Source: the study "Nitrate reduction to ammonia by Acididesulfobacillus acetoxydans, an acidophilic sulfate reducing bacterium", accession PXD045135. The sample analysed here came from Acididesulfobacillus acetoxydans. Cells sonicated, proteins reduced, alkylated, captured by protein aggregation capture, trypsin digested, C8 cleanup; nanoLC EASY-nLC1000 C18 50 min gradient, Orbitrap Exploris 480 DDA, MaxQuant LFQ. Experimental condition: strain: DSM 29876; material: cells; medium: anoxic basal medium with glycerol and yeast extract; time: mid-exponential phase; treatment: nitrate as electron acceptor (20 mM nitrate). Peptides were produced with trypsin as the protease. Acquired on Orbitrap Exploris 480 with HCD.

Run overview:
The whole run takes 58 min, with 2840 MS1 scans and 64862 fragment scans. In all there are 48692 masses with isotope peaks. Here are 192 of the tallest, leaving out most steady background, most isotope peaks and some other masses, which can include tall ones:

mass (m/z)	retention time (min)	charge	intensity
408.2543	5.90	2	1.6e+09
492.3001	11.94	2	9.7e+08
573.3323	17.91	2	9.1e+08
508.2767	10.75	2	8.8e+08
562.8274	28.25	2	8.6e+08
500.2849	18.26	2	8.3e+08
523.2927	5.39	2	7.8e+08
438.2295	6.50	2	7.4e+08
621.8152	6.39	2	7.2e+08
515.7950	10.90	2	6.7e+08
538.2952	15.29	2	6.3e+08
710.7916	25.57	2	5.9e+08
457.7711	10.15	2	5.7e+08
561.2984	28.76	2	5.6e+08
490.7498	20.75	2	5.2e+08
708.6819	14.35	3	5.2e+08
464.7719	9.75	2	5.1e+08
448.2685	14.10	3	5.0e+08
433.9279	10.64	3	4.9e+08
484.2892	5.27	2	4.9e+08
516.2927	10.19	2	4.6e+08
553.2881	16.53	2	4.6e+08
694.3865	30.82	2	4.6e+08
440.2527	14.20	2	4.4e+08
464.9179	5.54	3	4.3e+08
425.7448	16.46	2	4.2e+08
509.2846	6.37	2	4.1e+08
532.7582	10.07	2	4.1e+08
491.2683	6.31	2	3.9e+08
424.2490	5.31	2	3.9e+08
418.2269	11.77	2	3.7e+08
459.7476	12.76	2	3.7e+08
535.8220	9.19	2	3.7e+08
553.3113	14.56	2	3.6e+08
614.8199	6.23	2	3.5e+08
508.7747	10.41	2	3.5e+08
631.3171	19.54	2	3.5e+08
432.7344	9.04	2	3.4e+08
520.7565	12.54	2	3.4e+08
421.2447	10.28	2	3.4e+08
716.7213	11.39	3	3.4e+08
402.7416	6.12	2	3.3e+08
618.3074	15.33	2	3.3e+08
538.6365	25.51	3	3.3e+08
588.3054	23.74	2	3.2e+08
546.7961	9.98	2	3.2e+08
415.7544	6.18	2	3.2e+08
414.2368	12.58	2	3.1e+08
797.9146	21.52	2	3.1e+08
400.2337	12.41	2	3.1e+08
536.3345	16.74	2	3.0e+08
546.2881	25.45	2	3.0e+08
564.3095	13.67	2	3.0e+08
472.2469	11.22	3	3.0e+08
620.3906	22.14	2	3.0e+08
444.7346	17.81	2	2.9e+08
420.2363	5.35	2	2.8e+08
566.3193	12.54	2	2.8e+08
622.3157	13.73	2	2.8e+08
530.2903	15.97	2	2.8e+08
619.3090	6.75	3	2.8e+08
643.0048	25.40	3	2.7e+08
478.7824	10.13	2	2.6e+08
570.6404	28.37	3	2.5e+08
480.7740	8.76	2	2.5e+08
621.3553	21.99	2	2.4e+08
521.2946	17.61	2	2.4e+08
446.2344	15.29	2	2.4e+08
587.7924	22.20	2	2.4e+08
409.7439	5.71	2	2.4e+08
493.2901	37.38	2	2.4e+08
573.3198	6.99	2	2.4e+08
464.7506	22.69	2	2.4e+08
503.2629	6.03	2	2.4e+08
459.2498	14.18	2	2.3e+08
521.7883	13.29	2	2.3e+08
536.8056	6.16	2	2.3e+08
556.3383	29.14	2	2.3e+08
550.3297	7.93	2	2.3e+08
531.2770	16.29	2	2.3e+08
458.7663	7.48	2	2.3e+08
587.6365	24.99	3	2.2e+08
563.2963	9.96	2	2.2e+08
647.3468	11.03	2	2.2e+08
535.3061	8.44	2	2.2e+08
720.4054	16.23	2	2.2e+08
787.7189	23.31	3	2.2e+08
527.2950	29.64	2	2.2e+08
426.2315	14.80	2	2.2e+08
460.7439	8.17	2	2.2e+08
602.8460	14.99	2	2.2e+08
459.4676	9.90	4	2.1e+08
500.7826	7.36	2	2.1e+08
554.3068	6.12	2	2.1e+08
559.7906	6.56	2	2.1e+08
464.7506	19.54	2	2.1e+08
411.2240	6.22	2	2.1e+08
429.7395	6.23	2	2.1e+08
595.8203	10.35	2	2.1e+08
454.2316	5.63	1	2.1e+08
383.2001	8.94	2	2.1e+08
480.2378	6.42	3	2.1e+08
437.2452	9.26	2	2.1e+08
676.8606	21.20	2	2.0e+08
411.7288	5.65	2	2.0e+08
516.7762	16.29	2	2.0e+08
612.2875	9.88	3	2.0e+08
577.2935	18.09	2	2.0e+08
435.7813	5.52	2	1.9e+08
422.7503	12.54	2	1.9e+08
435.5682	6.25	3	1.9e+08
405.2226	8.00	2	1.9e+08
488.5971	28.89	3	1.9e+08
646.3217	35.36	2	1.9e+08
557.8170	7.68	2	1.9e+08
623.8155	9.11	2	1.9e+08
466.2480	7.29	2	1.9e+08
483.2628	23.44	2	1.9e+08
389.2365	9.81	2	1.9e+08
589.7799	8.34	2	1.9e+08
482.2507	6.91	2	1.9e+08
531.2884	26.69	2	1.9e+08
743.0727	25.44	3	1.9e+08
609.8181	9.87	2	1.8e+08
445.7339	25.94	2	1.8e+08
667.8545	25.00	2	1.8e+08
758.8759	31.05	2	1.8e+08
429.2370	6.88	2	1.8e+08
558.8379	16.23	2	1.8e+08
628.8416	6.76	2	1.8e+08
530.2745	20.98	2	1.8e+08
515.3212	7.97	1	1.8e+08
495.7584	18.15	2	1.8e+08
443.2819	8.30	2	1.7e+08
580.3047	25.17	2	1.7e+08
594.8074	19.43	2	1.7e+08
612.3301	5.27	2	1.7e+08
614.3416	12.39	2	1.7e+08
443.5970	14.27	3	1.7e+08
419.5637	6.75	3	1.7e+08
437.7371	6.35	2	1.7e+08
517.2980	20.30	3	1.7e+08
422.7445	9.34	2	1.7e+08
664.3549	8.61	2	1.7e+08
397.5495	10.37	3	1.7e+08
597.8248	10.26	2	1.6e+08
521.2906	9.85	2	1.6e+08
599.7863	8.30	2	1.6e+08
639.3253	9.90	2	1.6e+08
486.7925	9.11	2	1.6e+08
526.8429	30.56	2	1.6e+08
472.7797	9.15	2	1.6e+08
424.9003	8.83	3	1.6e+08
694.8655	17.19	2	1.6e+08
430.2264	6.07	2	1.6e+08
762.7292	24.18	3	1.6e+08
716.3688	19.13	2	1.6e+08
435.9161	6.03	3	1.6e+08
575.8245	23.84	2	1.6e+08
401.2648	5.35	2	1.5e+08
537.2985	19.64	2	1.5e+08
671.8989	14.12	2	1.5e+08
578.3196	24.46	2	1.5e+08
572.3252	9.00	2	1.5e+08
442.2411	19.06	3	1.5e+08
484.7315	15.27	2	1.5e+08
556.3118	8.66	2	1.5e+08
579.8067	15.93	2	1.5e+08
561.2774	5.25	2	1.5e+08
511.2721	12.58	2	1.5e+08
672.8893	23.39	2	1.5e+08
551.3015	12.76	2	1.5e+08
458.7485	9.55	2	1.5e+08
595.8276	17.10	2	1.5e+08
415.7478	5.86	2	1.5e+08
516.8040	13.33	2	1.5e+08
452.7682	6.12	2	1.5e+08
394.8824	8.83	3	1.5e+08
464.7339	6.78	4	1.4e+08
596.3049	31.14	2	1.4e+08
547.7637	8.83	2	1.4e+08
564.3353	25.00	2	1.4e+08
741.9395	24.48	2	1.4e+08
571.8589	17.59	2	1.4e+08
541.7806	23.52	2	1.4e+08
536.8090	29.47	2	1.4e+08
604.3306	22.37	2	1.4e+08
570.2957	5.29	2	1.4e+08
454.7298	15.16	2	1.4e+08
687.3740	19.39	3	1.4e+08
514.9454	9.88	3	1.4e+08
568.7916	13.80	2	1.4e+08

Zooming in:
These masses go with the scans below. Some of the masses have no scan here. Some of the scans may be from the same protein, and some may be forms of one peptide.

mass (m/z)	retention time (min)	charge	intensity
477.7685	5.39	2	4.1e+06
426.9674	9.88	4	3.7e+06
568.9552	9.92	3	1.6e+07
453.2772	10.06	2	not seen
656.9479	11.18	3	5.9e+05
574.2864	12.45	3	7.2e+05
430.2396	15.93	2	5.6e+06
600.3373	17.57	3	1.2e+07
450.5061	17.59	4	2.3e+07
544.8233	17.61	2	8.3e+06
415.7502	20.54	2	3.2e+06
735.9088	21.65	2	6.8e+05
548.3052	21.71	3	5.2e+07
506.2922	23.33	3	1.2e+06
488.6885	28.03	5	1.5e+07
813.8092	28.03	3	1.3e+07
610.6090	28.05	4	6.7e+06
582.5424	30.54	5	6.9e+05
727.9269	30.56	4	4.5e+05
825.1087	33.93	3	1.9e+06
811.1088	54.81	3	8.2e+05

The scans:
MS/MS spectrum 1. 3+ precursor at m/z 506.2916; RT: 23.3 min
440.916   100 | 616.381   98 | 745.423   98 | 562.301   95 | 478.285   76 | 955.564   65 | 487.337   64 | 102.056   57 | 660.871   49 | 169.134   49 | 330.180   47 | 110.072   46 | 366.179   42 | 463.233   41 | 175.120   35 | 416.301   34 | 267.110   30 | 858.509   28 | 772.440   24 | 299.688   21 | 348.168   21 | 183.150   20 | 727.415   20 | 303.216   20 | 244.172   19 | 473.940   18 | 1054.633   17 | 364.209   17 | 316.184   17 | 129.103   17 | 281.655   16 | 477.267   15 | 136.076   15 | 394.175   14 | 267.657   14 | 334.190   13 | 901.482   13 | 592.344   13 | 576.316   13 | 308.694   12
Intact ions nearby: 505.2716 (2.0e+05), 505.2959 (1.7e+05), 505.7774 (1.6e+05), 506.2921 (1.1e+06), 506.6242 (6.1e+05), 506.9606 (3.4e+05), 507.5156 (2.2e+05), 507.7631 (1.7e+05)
Peak identities: 175.120 y(1), 303.216 y(2), 416.301 y(3), 487.337 y(4), 244.172 y(4) 2+, 616.381 y(5), 308.694 y(5) 2+, 745.423 y(6), 858.509 y(7), 955.564 y(8), 478.285 y(8) 2+, 1054.633 y(9), 592.344 y(10) 2+, 660.871 y(11) 2+, 440.916 y(11) 3+, 473.940 y(12) 3+, 334.190 b(3), 463.233 b(4), 562.301 b(5), 281.655 b(5) 2+, 330.180 b(6) 2+, 772.440 b(7), 901.482 b(8), 299.688 y(5)-H2O 2+, 727.415 y(6)-H2O, 364.209 y(6)-H2O 2+, 169.134 a(2), 267.110 int HE, 348.168 int VHE-H2O, 366.179 int VHE, 102.056 immonium E, 110.072 immonium H
Suggested sequence: PVHEVPLEEALKR
Est. probability: 99%

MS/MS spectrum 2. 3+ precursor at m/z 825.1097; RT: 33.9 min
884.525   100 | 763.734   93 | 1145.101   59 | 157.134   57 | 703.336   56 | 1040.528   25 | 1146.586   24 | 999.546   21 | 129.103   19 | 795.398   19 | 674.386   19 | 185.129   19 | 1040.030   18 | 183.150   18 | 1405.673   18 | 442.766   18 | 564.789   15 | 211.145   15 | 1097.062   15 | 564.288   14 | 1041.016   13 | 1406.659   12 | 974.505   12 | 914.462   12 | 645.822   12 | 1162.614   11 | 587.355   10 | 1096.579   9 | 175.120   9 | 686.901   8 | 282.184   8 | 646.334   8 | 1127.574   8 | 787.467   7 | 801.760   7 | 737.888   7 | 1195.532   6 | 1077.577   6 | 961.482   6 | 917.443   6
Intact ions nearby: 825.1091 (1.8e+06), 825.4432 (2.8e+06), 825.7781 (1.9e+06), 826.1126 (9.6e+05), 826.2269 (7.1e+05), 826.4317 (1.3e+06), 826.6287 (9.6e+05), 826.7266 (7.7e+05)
Peak identities: 175.120 y(1), 587.355 y(5), 674.386 y(6), 787.467 y(7), 884.525 y(8), 442.766 y(8) 2+, 999.546 y(9), 1162.614 y(10), 974.505 y(16) 2+, 1040.030 y(17) 2+, 1096.579 y(18) 2+, 1145.101 y(19) 2+, 763.734 y(19) 3+, 185.129 b(2), 282.184 b(3), 737.888 b(12) 2+, 795.398 b(13) 2+, 157.134 a(2), 183.150 int LP-CO, 211.145 int LP, 1040.528 y(17) 2+ isotope
Suggested sequence: ALPLMWREGEKYDPLSGELIR
Est. probability: 99%

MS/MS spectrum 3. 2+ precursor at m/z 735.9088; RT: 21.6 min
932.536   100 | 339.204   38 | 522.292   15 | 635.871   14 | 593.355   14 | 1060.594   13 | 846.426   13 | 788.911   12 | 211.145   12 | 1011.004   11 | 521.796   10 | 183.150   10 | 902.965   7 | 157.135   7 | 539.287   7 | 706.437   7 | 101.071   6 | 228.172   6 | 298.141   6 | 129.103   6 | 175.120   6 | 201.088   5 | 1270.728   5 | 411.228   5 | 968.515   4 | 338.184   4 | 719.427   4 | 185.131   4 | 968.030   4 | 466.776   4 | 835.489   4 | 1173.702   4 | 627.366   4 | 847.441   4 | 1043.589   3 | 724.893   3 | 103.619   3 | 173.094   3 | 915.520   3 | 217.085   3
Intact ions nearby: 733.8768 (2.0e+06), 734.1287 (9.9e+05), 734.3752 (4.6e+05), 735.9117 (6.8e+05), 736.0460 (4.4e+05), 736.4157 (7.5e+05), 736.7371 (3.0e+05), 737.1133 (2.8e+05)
Peak identities: 175.120 y(1), 593.355 y(5), 706.437 y(6), 835.489 y(7), 932.536 y(8), 466.776 y(8) 2+, 1060.594 y(9), 1270.728 y(11), 635.871 y(11) 2+, 201.088 b(2), 298.141 b(3), 411.228 b(4), 539.287 b(5), 521.796 y(9)-H2O 2+, 522.292 y(9)-NH3 2+, 173.094 a(2), 183.150 int PL-CO, 211.145 int PL, 339.204 int PLQ, 101.071 immonium Q
Suggested sequence: AEPLQPELPAHLR
Est. probability: 99%

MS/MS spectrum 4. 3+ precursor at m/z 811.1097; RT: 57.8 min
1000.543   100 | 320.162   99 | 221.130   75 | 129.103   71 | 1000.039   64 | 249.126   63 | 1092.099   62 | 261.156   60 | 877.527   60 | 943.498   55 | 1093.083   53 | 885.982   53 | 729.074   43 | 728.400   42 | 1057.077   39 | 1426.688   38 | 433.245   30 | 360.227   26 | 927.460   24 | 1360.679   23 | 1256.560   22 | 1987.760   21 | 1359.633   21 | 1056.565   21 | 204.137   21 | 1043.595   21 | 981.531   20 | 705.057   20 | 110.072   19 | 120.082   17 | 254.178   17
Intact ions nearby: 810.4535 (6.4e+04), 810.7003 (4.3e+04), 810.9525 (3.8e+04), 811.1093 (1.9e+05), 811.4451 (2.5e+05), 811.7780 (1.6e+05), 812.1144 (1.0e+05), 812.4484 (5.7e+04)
Peak identities: 204.137 y(2), 261.156 y(3), 360.227 y(4), 877.527 y(9), 885.982 y(17) 2+, 943.498 y(18) 2+, 1000.039 y(19) 2+, 1056.565 y(20) 2+, 1092.099 y(21) 2+, 728.400 y(21) 3+, 249.126 b(2), 320.162 b(3), 433.245 b(4), 927.460 b(8), 1256.560 b(11), 1426.688 b(13), 129.103 y(1)-H2O, 221.130 a(2), 110.072 immonium H, 120.082 immonium F, 1000.543 y(19) 2+ isotope
Suggested sequence: TFALIDHEAEEGIKGFLSIVGGK
Est. probability: 99%

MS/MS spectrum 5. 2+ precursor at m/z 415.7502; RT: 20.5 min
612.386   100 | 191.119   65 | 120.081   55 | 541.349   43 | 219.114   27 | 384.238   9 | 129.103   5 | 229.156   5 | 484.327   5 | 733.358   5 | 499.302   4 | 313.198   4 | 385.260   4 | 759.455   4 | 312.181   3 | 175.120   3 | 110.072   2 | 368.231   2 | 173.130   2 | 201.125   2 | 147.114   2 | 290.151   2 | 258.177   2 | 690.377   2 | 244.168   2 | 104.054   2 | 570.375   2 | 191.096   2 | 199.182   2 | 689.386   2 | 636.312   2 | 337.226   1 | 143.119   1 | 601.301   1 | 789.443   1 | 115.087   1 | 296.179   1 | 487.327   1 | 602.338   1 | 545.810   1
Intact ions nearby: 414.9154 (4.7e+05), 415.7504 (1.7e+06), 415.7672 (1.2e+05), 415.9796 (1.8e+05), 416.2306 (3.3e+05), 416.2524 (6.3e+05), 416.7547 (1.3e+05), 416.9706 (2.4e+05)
Peak identities: 229.156 y(2), 385.260 y(3), 484.327 y(4), 541.349 y(5), 612.386 y(6), 759.455 y(7), 219.114 b(2), 290.151 b(3), 602.338 b(6), 368.231 y(3)-NH3, 191.119 a(2), 313.198 int GVR, 384.238 int AGVR, 120.081 immonium F
Suggested sequence: AFAGVRPL
Est. probability: 99%

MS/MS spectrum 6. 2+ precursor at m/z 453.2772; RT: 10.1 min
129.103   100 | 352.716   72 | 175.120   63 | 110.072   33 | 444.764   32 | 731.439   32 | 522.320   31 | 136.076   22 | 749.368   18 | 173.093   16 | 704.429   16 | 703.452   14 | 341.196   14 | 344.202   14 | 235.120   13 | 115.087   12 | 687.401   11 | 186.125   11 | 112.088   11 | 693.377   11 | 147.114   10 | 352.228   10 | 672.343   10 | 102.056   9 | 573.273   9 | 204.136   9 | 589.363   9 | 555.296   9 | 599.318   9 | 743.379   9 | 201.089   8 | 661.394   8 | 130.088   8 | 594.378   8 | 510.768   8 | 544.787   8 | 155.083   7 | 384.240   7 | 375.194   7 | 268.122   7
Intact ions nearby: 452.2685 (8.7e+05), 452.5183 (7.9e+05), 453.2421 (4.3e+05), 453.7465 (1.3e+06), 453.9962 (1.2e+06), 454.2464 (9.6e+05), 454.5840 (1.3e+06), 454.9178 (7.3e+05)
Peak identities: 175.120 y(1), 522.320 y(4), 384.240 b(4), 594.378 b(6), 731.439 b(7), 661.394 y(5)-NH3, 444.764 precursor-NH3 2+, 110.072 immonium H, 112.088 immonium R-NH3
Suggested sequence: AGVRPLHR
Est. probability: 45%

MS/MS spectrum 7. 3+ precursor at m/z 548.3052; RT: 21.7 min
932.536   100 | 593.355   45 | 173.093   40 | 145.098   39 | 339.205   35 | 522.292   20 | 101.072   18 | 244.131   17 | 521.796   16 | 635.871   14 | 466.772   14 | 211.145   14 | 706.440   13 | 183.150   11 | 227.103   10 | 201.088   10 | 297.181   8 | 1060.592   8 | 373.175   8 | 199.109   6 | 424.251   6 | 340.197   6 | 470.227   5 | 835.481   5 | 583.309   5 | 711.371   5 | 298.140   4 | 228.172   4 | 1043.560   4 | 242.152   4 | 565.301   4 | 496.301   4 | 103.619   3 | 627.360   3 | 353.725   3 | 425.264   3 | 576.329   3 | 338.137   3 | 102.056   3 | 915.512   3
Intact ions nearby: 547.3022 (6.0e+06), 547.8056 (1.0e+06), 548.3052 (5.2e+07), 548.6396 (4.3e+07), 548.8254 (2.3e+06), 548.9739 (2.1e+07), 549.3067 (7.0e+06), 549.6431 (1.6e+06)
Compared with scan 3, this peptide measures about 172.09 Da heavier. The peaks in common include scan 3's y(5), y(6), y(7), y(8), y(8) 2+, y(9) and y(11) 2+. Moved by the same mass: scan 3's b(2) to 373.175 (b(4) here), b(3) to 470.227 (b(5) here), b(4) to 583.309 (b(6) here), b(5) to 711.371 (b(7) here).
Peak identities: 425.264 y(3), 496.301 y(4), 593.355 y(5), 297.181 y(5) 2+, 706.440 y(6), 353.725 y(6) 2+, 835.481 y(7), 932.536 y(8), 466.772 y(8) 2+, 1060.592 y(9), 635.871 y(11) 2+, 173.093 b(2), 244.131 b(3), 373.175 b(4), 470.227 b(5), 583.309 b(6), 711.371 b(7), 576.329 y(5)-NH3, 915.512 y(8)-NH3, 1043.560 y(9)-NH3, 521.796 y(9)-H2O 2+, 522.292 y(9)-NH3 2+, 627.360 y(11)-NH3 2+, 565.301 b(6)-H2O, 145.098 a(2), 183.150 int PL-CO, 199.109 int EP-CO, 201.088 int AE, 211.145 int PL, 227.103 int EP, 242.152 int LQ, 298.140 int AEP, 339.205 int PLQ, 101.072 immonium Q, 102.056 immonium E
Suggested sequence: TAAEPLQPELPAHLR
Est. probability: 99%

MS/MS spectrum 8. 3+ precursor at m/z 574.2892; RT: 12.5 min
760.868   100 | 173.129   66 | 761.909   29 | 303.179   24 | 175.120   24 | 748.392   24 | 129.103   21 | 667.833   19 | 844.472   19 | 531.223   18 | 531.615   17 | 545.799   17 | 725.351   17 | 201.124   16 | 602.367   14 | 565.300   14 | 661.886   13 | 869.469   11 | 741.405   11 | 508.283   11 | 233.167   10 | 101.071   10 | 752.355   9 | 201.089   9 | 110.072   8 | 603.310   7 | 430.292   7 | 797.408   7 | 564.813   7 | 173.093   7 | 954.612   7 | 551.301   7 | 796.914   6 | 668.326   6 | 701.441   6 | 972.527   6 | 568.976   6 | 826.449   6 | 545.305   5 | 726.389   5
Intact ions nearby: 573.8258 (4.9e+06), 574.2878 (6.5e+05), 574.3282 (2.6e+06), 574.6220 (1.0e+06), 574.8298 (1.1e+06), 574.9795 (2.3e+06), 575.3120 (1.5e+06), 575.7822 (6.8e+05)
Peak identities: 175.120 y(1), 430.292 y(3), 545.799 y(9) 2+, 603.310 y(10) 2+, 667.833 y(11) 2+, 725.351 y(12) 2+, 760.868 y(13) 2+, 201.124 b(2), 752.355 y(13)-NH3 2+, 173.129 a(2), 110.072 immonium H
Suggested sequence: TVADEDAH[+15.9949]HLADVRR
Est. probability: 35%
Runners-up: TVADEDAHH[+15.9949]LADVRR (35%)
Same sequence; the site is what is uncertain.

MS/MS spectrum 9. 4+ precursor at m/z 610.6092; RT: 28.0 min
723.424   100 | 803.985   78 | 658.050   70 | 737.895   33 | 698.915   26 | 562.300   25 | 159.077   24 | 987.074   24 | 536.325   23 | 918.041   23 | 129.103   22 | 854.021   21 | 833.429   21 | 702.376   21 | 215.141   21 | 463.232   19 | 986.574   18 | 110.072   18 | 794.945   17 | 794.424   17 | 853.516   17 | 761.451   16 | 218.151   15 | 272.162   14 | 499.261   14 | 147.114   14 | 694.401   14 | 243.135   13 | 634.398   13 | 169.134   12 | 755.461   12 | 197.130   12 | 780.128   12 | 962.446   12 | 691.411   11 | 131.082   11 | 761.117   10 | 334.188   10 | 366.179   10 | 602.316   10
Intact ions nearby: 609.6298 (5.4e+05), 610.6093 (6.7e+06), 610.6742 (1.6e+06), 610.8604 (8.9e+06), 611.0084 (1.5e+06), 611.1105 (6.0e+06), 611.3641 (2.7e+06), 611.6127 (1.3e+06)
Peak identities: 147.114 y(1), 218.151 y(2), 634.398 y(11) 2+, 698.915 y(12) 2+, 755.461 y(13) 2+, 803.985 y(14) 2+, 536.325 y(14) 3+, 853.516 y(15) 2+, 918.041 y(16) 2+, 986.574 y(17) 2+, 658.050 y(17) 3+, 723.424 y(19) 3+, 761.117 y(20) 3+, 780.128 y(21) 3+, 159.077 b(2), 272.162 b(3), 129.103 y(1)-H2O, 131.082 a(2), 169.134 int PV-CO, 197.130 int PV, 215.141 int LE-CO, 243.135 int LE, 334.188 int PVH, 366.179 int VHE, 463.232 int PVHE, 562.300 int PVHEV, 110.072 immonium H, 761.451 y(20) 3+ isotope, 854.021 y(15) 2+ isotope, 987.074 y(17) 2+ isotope
Suggested sequence: TGIPVHEVPLEEALKREPLLAK
Est. probability: 99%

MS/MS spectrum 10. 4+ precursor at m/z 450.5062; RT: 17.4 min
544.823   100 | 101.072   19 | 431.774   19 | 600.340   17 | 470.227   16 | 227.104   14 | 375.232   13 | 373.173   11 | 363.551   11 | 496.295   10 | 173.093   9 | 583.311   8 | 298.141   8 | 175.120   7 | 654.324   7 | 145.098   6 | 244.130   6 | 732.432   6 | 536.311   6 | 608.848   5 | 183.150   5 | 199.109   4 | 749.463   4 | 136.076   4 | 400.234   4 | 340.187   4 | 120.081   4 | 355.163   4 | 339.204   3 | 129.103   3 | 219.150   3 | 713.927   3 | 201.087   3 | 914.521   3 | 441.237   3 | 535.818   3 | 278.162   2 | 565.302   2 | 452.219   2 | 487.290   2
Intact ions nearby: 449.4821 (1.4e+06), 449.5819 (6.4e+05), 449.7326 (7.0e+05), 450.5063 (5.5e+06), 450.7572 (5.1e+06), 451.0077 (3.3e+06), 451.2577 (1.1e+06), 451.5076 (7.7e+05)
Relative to scan 7, this peptide measures about 156.10 Da heavier. Recurring here: scan 7's b(2), b(3), b(4), b(5) and b(6). Moved by the same mass, divided by the ion's charge: scan 7's y(5) to 749.463 (y(6) here), y(5) 2+ to 375.232 (y(6) 2+ here), y(6) 2+ to 431.774 (y(7) 2+ here), y(8) 2+ to 544.823 (y(9) 2+ here), y(11) 2+ to 713.927 (y(12) 2+ here).
Peak identities: 175.120 y(1), 749.463 y(6), 375.232 y(6) 2+, 431.774 y(7) 2+, 496.295 y(8) 2+, 544.823 y(9) 2+, 363.551 y(9) 3+, 608.848 y(10) 2+, 713.927 y(12) 2+, 173.093 b(2), 244.130 b(3), 373.173 b(4), 470.227 b(5), 583.311 b(6), 732.432 y(6)-NH3, 487.290 y(8)-H2O 2+, 535.818 y(9)-H2O 2+, 536.311 y(9)-NH3 2+, 600.340 y(10)-NH3 2+, 355.163 b(4)-H2O, 452.219 b(5)-H2O, 565.302 b(6)-H2O, 145.098 a(2), 199.109 int EP-CO, 201.087 int AE, 227.104 int EP, 298.141 int AEP, 339.204 int PLQ, 340.187 int EPL, 101.072 immonium Q
Suggested sequence: TAAEPLQPELPAHLRR
Est. probability: 99%

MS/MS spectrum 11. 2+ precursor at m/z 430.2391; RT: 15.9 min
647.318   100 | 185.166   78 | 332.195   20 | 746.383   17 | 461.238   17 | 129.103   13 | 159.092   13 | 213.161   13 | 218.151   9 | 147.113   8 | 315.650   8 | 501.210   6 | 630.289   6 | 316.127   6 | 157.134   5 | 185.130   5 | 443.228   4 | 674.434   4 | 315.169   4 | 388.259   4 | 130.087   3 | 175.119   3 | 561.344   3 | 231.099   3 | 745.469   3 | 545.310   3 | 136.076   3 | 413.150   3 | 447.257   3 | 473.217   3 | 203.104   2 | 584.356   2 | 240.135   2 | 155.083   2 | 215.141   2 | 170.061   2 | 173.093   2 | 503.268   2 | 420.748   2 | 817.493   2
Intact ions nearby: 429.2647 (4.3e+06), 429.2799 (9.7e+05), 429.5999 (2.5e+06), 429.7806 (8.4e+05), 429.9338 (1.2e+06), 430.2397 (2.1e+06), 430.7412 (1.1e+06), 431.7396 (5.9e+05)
Peak identities: 147.113 y(1), 218.151 y(2), 332.195 y(3), 461.238 y(4), 647.318 y(5), 746.383 y(6), 213.161 b(2), 129.103 y(1)-H2O, 130.087 y(1)-NH3, 315.169 y(3)-NH3, 443.228 y(4)-H2O, 630.289 y(5)-NH3, 315.650 y(5)-NH3 2+, 185.166 a(2), 501.210 int WENA, 159.092 immonium W
Suggested sequence: LVWENAK
Est. probability: 99%

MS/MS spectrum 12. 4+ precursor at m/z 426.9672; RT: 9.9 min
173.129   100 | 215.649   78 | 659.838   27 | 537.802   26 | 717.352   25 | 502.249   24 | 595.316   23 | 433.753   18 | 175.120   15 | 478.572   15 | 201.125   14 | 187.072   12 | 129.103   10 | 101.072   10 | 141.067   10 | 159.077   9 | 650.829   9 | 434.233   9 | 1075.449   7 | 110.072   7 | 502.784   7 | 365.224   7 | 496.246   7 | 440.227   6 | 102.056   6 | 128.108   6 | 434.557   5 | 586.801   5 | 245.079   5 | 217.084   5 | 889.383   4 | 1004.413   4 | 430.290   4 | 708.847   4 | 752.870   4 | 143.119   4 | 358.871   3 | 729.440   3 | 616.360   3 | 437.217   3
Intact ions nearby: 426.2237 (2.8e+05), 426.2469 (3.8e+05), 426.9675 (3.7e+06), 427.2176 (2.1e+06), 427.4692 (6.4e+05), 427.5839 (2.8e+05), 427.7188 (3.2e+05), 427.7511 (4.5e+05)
Peak identities: 175.120 y(1), 430.290 y(3), 215.649 y(3) 2+, 616.360 y(5), 729.440 y(6), 365.224 y(6) 2+, 433.753 y(7) 2+, 537.802 y(9) 2+, 358.871 y(9) 3+, 595.316 y(10) 2+, 659.838 y(11) 2+, 440.227 y(11) 3+, 717.352 y(12) 2+, 478.572 y(12) 3+, 752.870 y(13) 2+, 502.249 y(13) 3+, 201.125 b(2), 586.801 y(10)-NH3 2+, 650.829 y(11)-H2O 2+, 173.129 a(2), 159.077 int AD-CO, 187.072 int AD, 217.084 int DE-CO, 245.079 int DE, 437.217 int HLAD, 102.056 immonium E, 110.072 immonium H
Suggested sequence: TVADEDAHHLADVRR
Est. probability: 99%

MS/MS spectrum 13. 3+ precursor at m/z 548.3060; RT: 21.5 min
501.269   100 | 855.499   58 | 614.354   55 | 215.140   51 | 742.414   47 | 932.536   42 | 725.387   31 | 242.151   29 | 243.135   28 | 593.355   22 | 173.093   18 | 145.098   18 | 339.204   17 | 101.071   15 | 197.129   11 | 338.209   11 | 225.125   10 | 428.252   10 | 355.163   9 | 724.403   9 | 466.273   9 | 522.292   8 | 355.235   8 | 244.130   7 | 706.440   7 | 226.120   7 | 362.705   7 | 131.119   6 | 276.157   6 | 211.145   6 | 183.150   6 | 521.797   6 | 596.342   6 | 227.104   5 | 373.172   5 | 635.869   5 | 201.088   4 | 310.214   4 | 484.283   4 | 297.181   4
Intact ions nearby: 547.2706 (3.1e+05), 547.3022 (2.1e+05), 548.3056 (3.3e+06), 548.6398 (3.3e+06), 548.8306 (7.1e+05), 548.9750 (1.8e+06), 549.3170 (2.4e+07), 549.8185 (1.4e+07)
The same precursor as scan 7 and at about the same time. The peaks in common include that scan's b(2), b(3), b(4), y(5), y(5) 2+, y(6), y(8) and y(11) 2+.
Peak identities: 593.355 y(5), 297.181 y(5) 2+, 706.440 y(6), 932.536 y(8), 635.869 y(11) 2+, 173.093 b(2), 244.130 b(3), 373.172 b(4), 521.797 y(9)-H2O 2+, 522.292 y(9)-NH3 2+, 226.120 b(3)-H2O, 355.163 b(4)-H2O, 145.098 a(2), 339.204 int PLQ, 101.071 immonium Q
Suggested sequence: TAAEPLQPELPAHLR
Est. probability: 90%

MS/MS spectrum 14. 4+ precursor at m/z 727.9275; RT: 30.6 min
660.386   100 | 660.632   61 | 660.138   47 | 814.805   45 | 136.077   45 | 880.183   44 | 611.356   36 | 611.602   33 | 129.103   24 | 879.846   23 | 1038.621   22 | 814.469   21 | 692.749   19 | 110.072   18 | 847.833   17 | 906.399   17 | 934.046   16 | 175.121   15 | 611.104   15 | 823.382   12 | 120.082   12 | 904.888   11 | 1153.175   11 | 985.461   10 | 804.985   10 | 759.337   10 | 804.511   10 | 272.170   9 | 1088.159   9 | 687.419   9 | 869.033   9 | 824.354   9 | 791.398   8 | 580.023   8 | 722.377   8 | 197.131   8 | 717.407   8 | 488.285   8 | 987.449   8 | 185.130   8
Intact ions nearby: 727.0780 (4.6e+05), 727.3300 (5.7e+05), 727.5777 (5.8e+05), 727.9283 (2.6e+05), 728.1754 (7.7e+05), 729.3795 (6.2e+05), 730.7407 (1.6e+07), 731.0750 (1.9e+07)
Against scan 9, this peptide measures about 469.27 Da heavier. Moved by the same mass, divided by the ion's charge: that scan's y(2) to 687.419 (y(6) here), y(11) 2+ to 869.033 (y(15) 2+ here), y(14) 2+ to 1038.621 (y(18) 2+ here), y(14) 3+ to 692.749 (y(18) 3+ here), y(15) 2+ to 1088.159 (y(19) 2+ here).
Peak identities: 175.121 y(1), 488.285 y(4), 687.419 y(6), 804.511 y(14) 2+, 869.033 y(15) 2+, 1038.621 y(18) 2+, 692.749 y(18) 3+, 1088.159 y(19) 2+, 814.469 y(21) 3+, 879.846 y(23) 3+, 660.138 y(23) 4+, 110.072 immonium H, 660.386 y(23) 4+ isotope, 660.632 y(23) 4+ 2nd isotope, 814.805 y(21) 3+ isotope, 880.183 y(23) 3+ isotope
Suggested sequence: TGIPVHEVPLEEALKREPLLAKEALR
Est. probability: 90%

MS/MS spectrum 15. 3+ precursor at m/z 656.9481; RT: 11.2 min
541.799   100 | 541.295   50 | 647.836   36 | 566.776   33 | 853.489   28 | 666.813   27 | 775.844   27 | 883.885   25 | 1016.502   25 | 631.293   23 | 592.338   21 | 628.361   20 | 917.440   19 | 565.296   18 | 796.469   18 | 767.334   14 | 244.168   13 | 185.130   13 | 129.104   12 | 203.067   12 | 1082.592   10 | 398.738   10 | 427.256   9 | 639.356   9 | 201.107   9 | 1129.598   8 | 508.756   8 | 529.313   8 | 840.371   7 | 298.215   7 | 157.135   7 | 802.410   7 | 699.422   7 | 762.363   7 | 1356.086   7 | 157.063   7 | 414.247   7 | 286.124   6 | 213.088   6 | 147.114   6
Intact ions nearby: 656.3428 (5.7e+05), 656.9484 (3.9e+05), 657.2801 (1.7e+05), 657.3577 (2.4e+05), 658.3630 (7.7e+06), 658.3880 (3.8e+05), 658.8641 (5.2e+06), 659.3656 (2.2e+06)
Peak identities: 566.776 y(11) 2+, 631.293 y(12) 2+, 666.813 y(13) 2+, 775.844 y(14) 2+, 840.371 y(15) 2+, 883.885 y(16) 2+, 203.067 b(2), 767.334 y(14)-NH3 2+
Suggested sequence: SDSEW[+31.9898]AEGSEGGRVEEGR
Est. probability: 40%

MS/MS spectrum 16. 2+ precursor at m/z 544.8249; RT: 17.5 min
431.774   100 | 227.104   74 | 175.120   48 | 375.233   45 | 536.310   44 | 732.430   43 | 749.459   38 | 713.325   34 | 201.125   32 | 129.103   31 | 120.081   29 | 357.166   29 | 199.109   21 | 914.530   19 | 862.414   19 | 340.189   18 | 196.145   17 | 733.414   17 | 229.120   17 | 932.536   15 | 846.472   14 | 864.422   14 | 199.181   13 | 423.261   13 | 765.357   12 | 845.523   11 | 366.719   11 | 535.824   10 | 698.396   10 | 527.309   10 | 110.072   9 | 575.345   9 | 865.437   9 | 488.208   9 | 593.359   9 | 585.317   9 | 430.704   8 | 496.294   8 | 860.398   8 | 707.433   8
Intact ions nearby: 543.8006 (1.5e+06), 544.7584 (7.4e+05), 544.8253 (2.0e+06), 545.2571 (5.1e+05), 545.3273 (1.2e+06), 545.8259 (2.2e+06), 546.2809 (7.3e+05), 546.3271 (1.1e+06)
Compared with scan 10, the neutral mass is about 710.36 Da lighter. The two peak together, so the shorter may have broken off the longer in the ion source. The peaks in common include scan 10's y(1), y(6), y(6) 2+, y(7) 2+ and y(8) 2+.
Peak identities: 175.120 y(1), 749.459 y(6), 375.233 y(6) 2+, 431.774 y(7) 2+, 496.294 y(8) 2+, 227.104 b(2), 340.189 b(3), 914.530 b(8), 732.430 y(6)-NH3, 366.719 y(6)-NH3 2+, 845.523 y(7)-NH3, 423.261 y(7)-NH3 2+, 199.109 a(2), 535.824 precursor-H2O 2+, 536.310 precursor-NH3 2+, 575.345 int PAHLR, 110.072 immonium H
Suggested sequence: PELPAHLRR
Est. probability: 95%

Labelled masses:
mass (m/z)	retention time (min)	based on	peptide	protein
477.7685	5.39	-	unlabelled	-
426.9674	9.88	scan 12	TVADEDAHHLADVRR	glycerol-3-phosphate dehydrogenase (A0A8S0W2E3)
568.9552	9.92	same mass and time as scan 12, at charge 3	TVADEDAHHLADVRR	glycerol-3-phosphate dehydrogenase (A0A8S0W2E3)
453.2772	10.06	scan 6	AGVRPLHR (only a guess)	glycerol-3-phosphate dehydrogenase (A0A8S0W2E3), if the peptide is right
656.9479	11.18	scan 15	SDSEW[+31.9898]AEGSEGGRVEEGR (only a guess)	glycerol-3-phosphate dehydrogenase (A0A8S0W2E3), if the peptide is right
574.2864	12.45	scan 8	TVADEDAH[+15.9949]HLADVRR (only a guess)	glycerol-3-phosphate dehydrogenase (A0A8S0W2E3), if the peptide is right
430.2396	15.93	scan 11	LVWENAK	glycerol-3-phosphate dehydrogenase (A0A8S0W2E3)
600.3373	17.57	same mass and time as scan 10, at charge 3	TAAEPLQPELPAHLRR	glycerol-3-phosphate dehydrogenase (A0A8S0W2E3)
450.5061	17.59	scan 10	TAAEPLQPELPAHLRR	glycerol-3-phosphate dehydrogenase (A0A8S0W2E3)
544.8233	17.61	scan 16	PELPAHLRR	glycerol-3-phosphate dehydrogenase (A0A8S0W2E3)
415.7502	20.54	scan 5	AFAGVRPL	glycerol-3-phosphate dehydrogenase (A0A8S0W2E3)
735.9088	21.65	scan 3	AEPLQPELPAHLR	glycerol-3-phosphate dehydrogenase (A0A8S0W2E3)
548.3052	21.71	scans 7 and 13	TAAEPLQPELPAHLR	glycerol-3-phosphate dehydrogenase (A0A8S0W2E3)
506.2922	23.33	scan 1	PVHEVPLEEALKR	glycerol-3-phosphate dehydrogenase (A0A8S0W2E3)
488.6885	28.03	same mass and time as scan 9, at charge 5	TGIPVHEVPLEEALKREPLLAK	glycerol-3-phosphate dehydrogenase (A0A8S0W2E3)
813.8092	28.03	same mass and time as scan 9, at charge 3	TGIPVHEVPLEEALKREPLLAK	glycerol-3-phosphate dehydrogenase (A0A8S0W2E3)
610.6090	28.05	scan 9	TGIPVHEVPLEEALKREPLLAK	glycerol-3-phosphate dehydrogenase (A0A8S0W2E3)
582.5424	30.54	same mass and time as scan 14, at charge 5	TGIPVHEVPLEEALKREPLLAKEALR	glycerol-3-phosphate dehydrogenase (A0A8S0W2E3)
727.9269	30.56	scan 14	TGIPVHEVPLEEALKREPLLAKEALR	glycerol-3-phosphate dehydrogenase (A0A8S0W2E3)
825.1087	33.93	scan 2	ALPLMWREGEKYDPLSGELIR	glycerol-3-phosphate dehydrogenase (A0A8S0W2E3)
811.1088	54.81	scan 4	TFALIDHEAEEGIKGFLSIVGGK	glycerol-3-phosphate dehydrogenase (A0A8S0W2E3)

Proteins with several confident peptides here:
- Scans 1, 2, 3, 4, 5, 7, 9, 10, 11, 12, 13, 14 and 16: 12 peptides of glycerol-3-phosphate dehydrogenase (DEACI_1301, A0A8S0W2E3). These scans cover residues 111-136, 150-156, 305-312, 339-361, 388-403, 456-470 and 488-508 of its 549 residues. Scans 6, 8 and 15 may belong here too.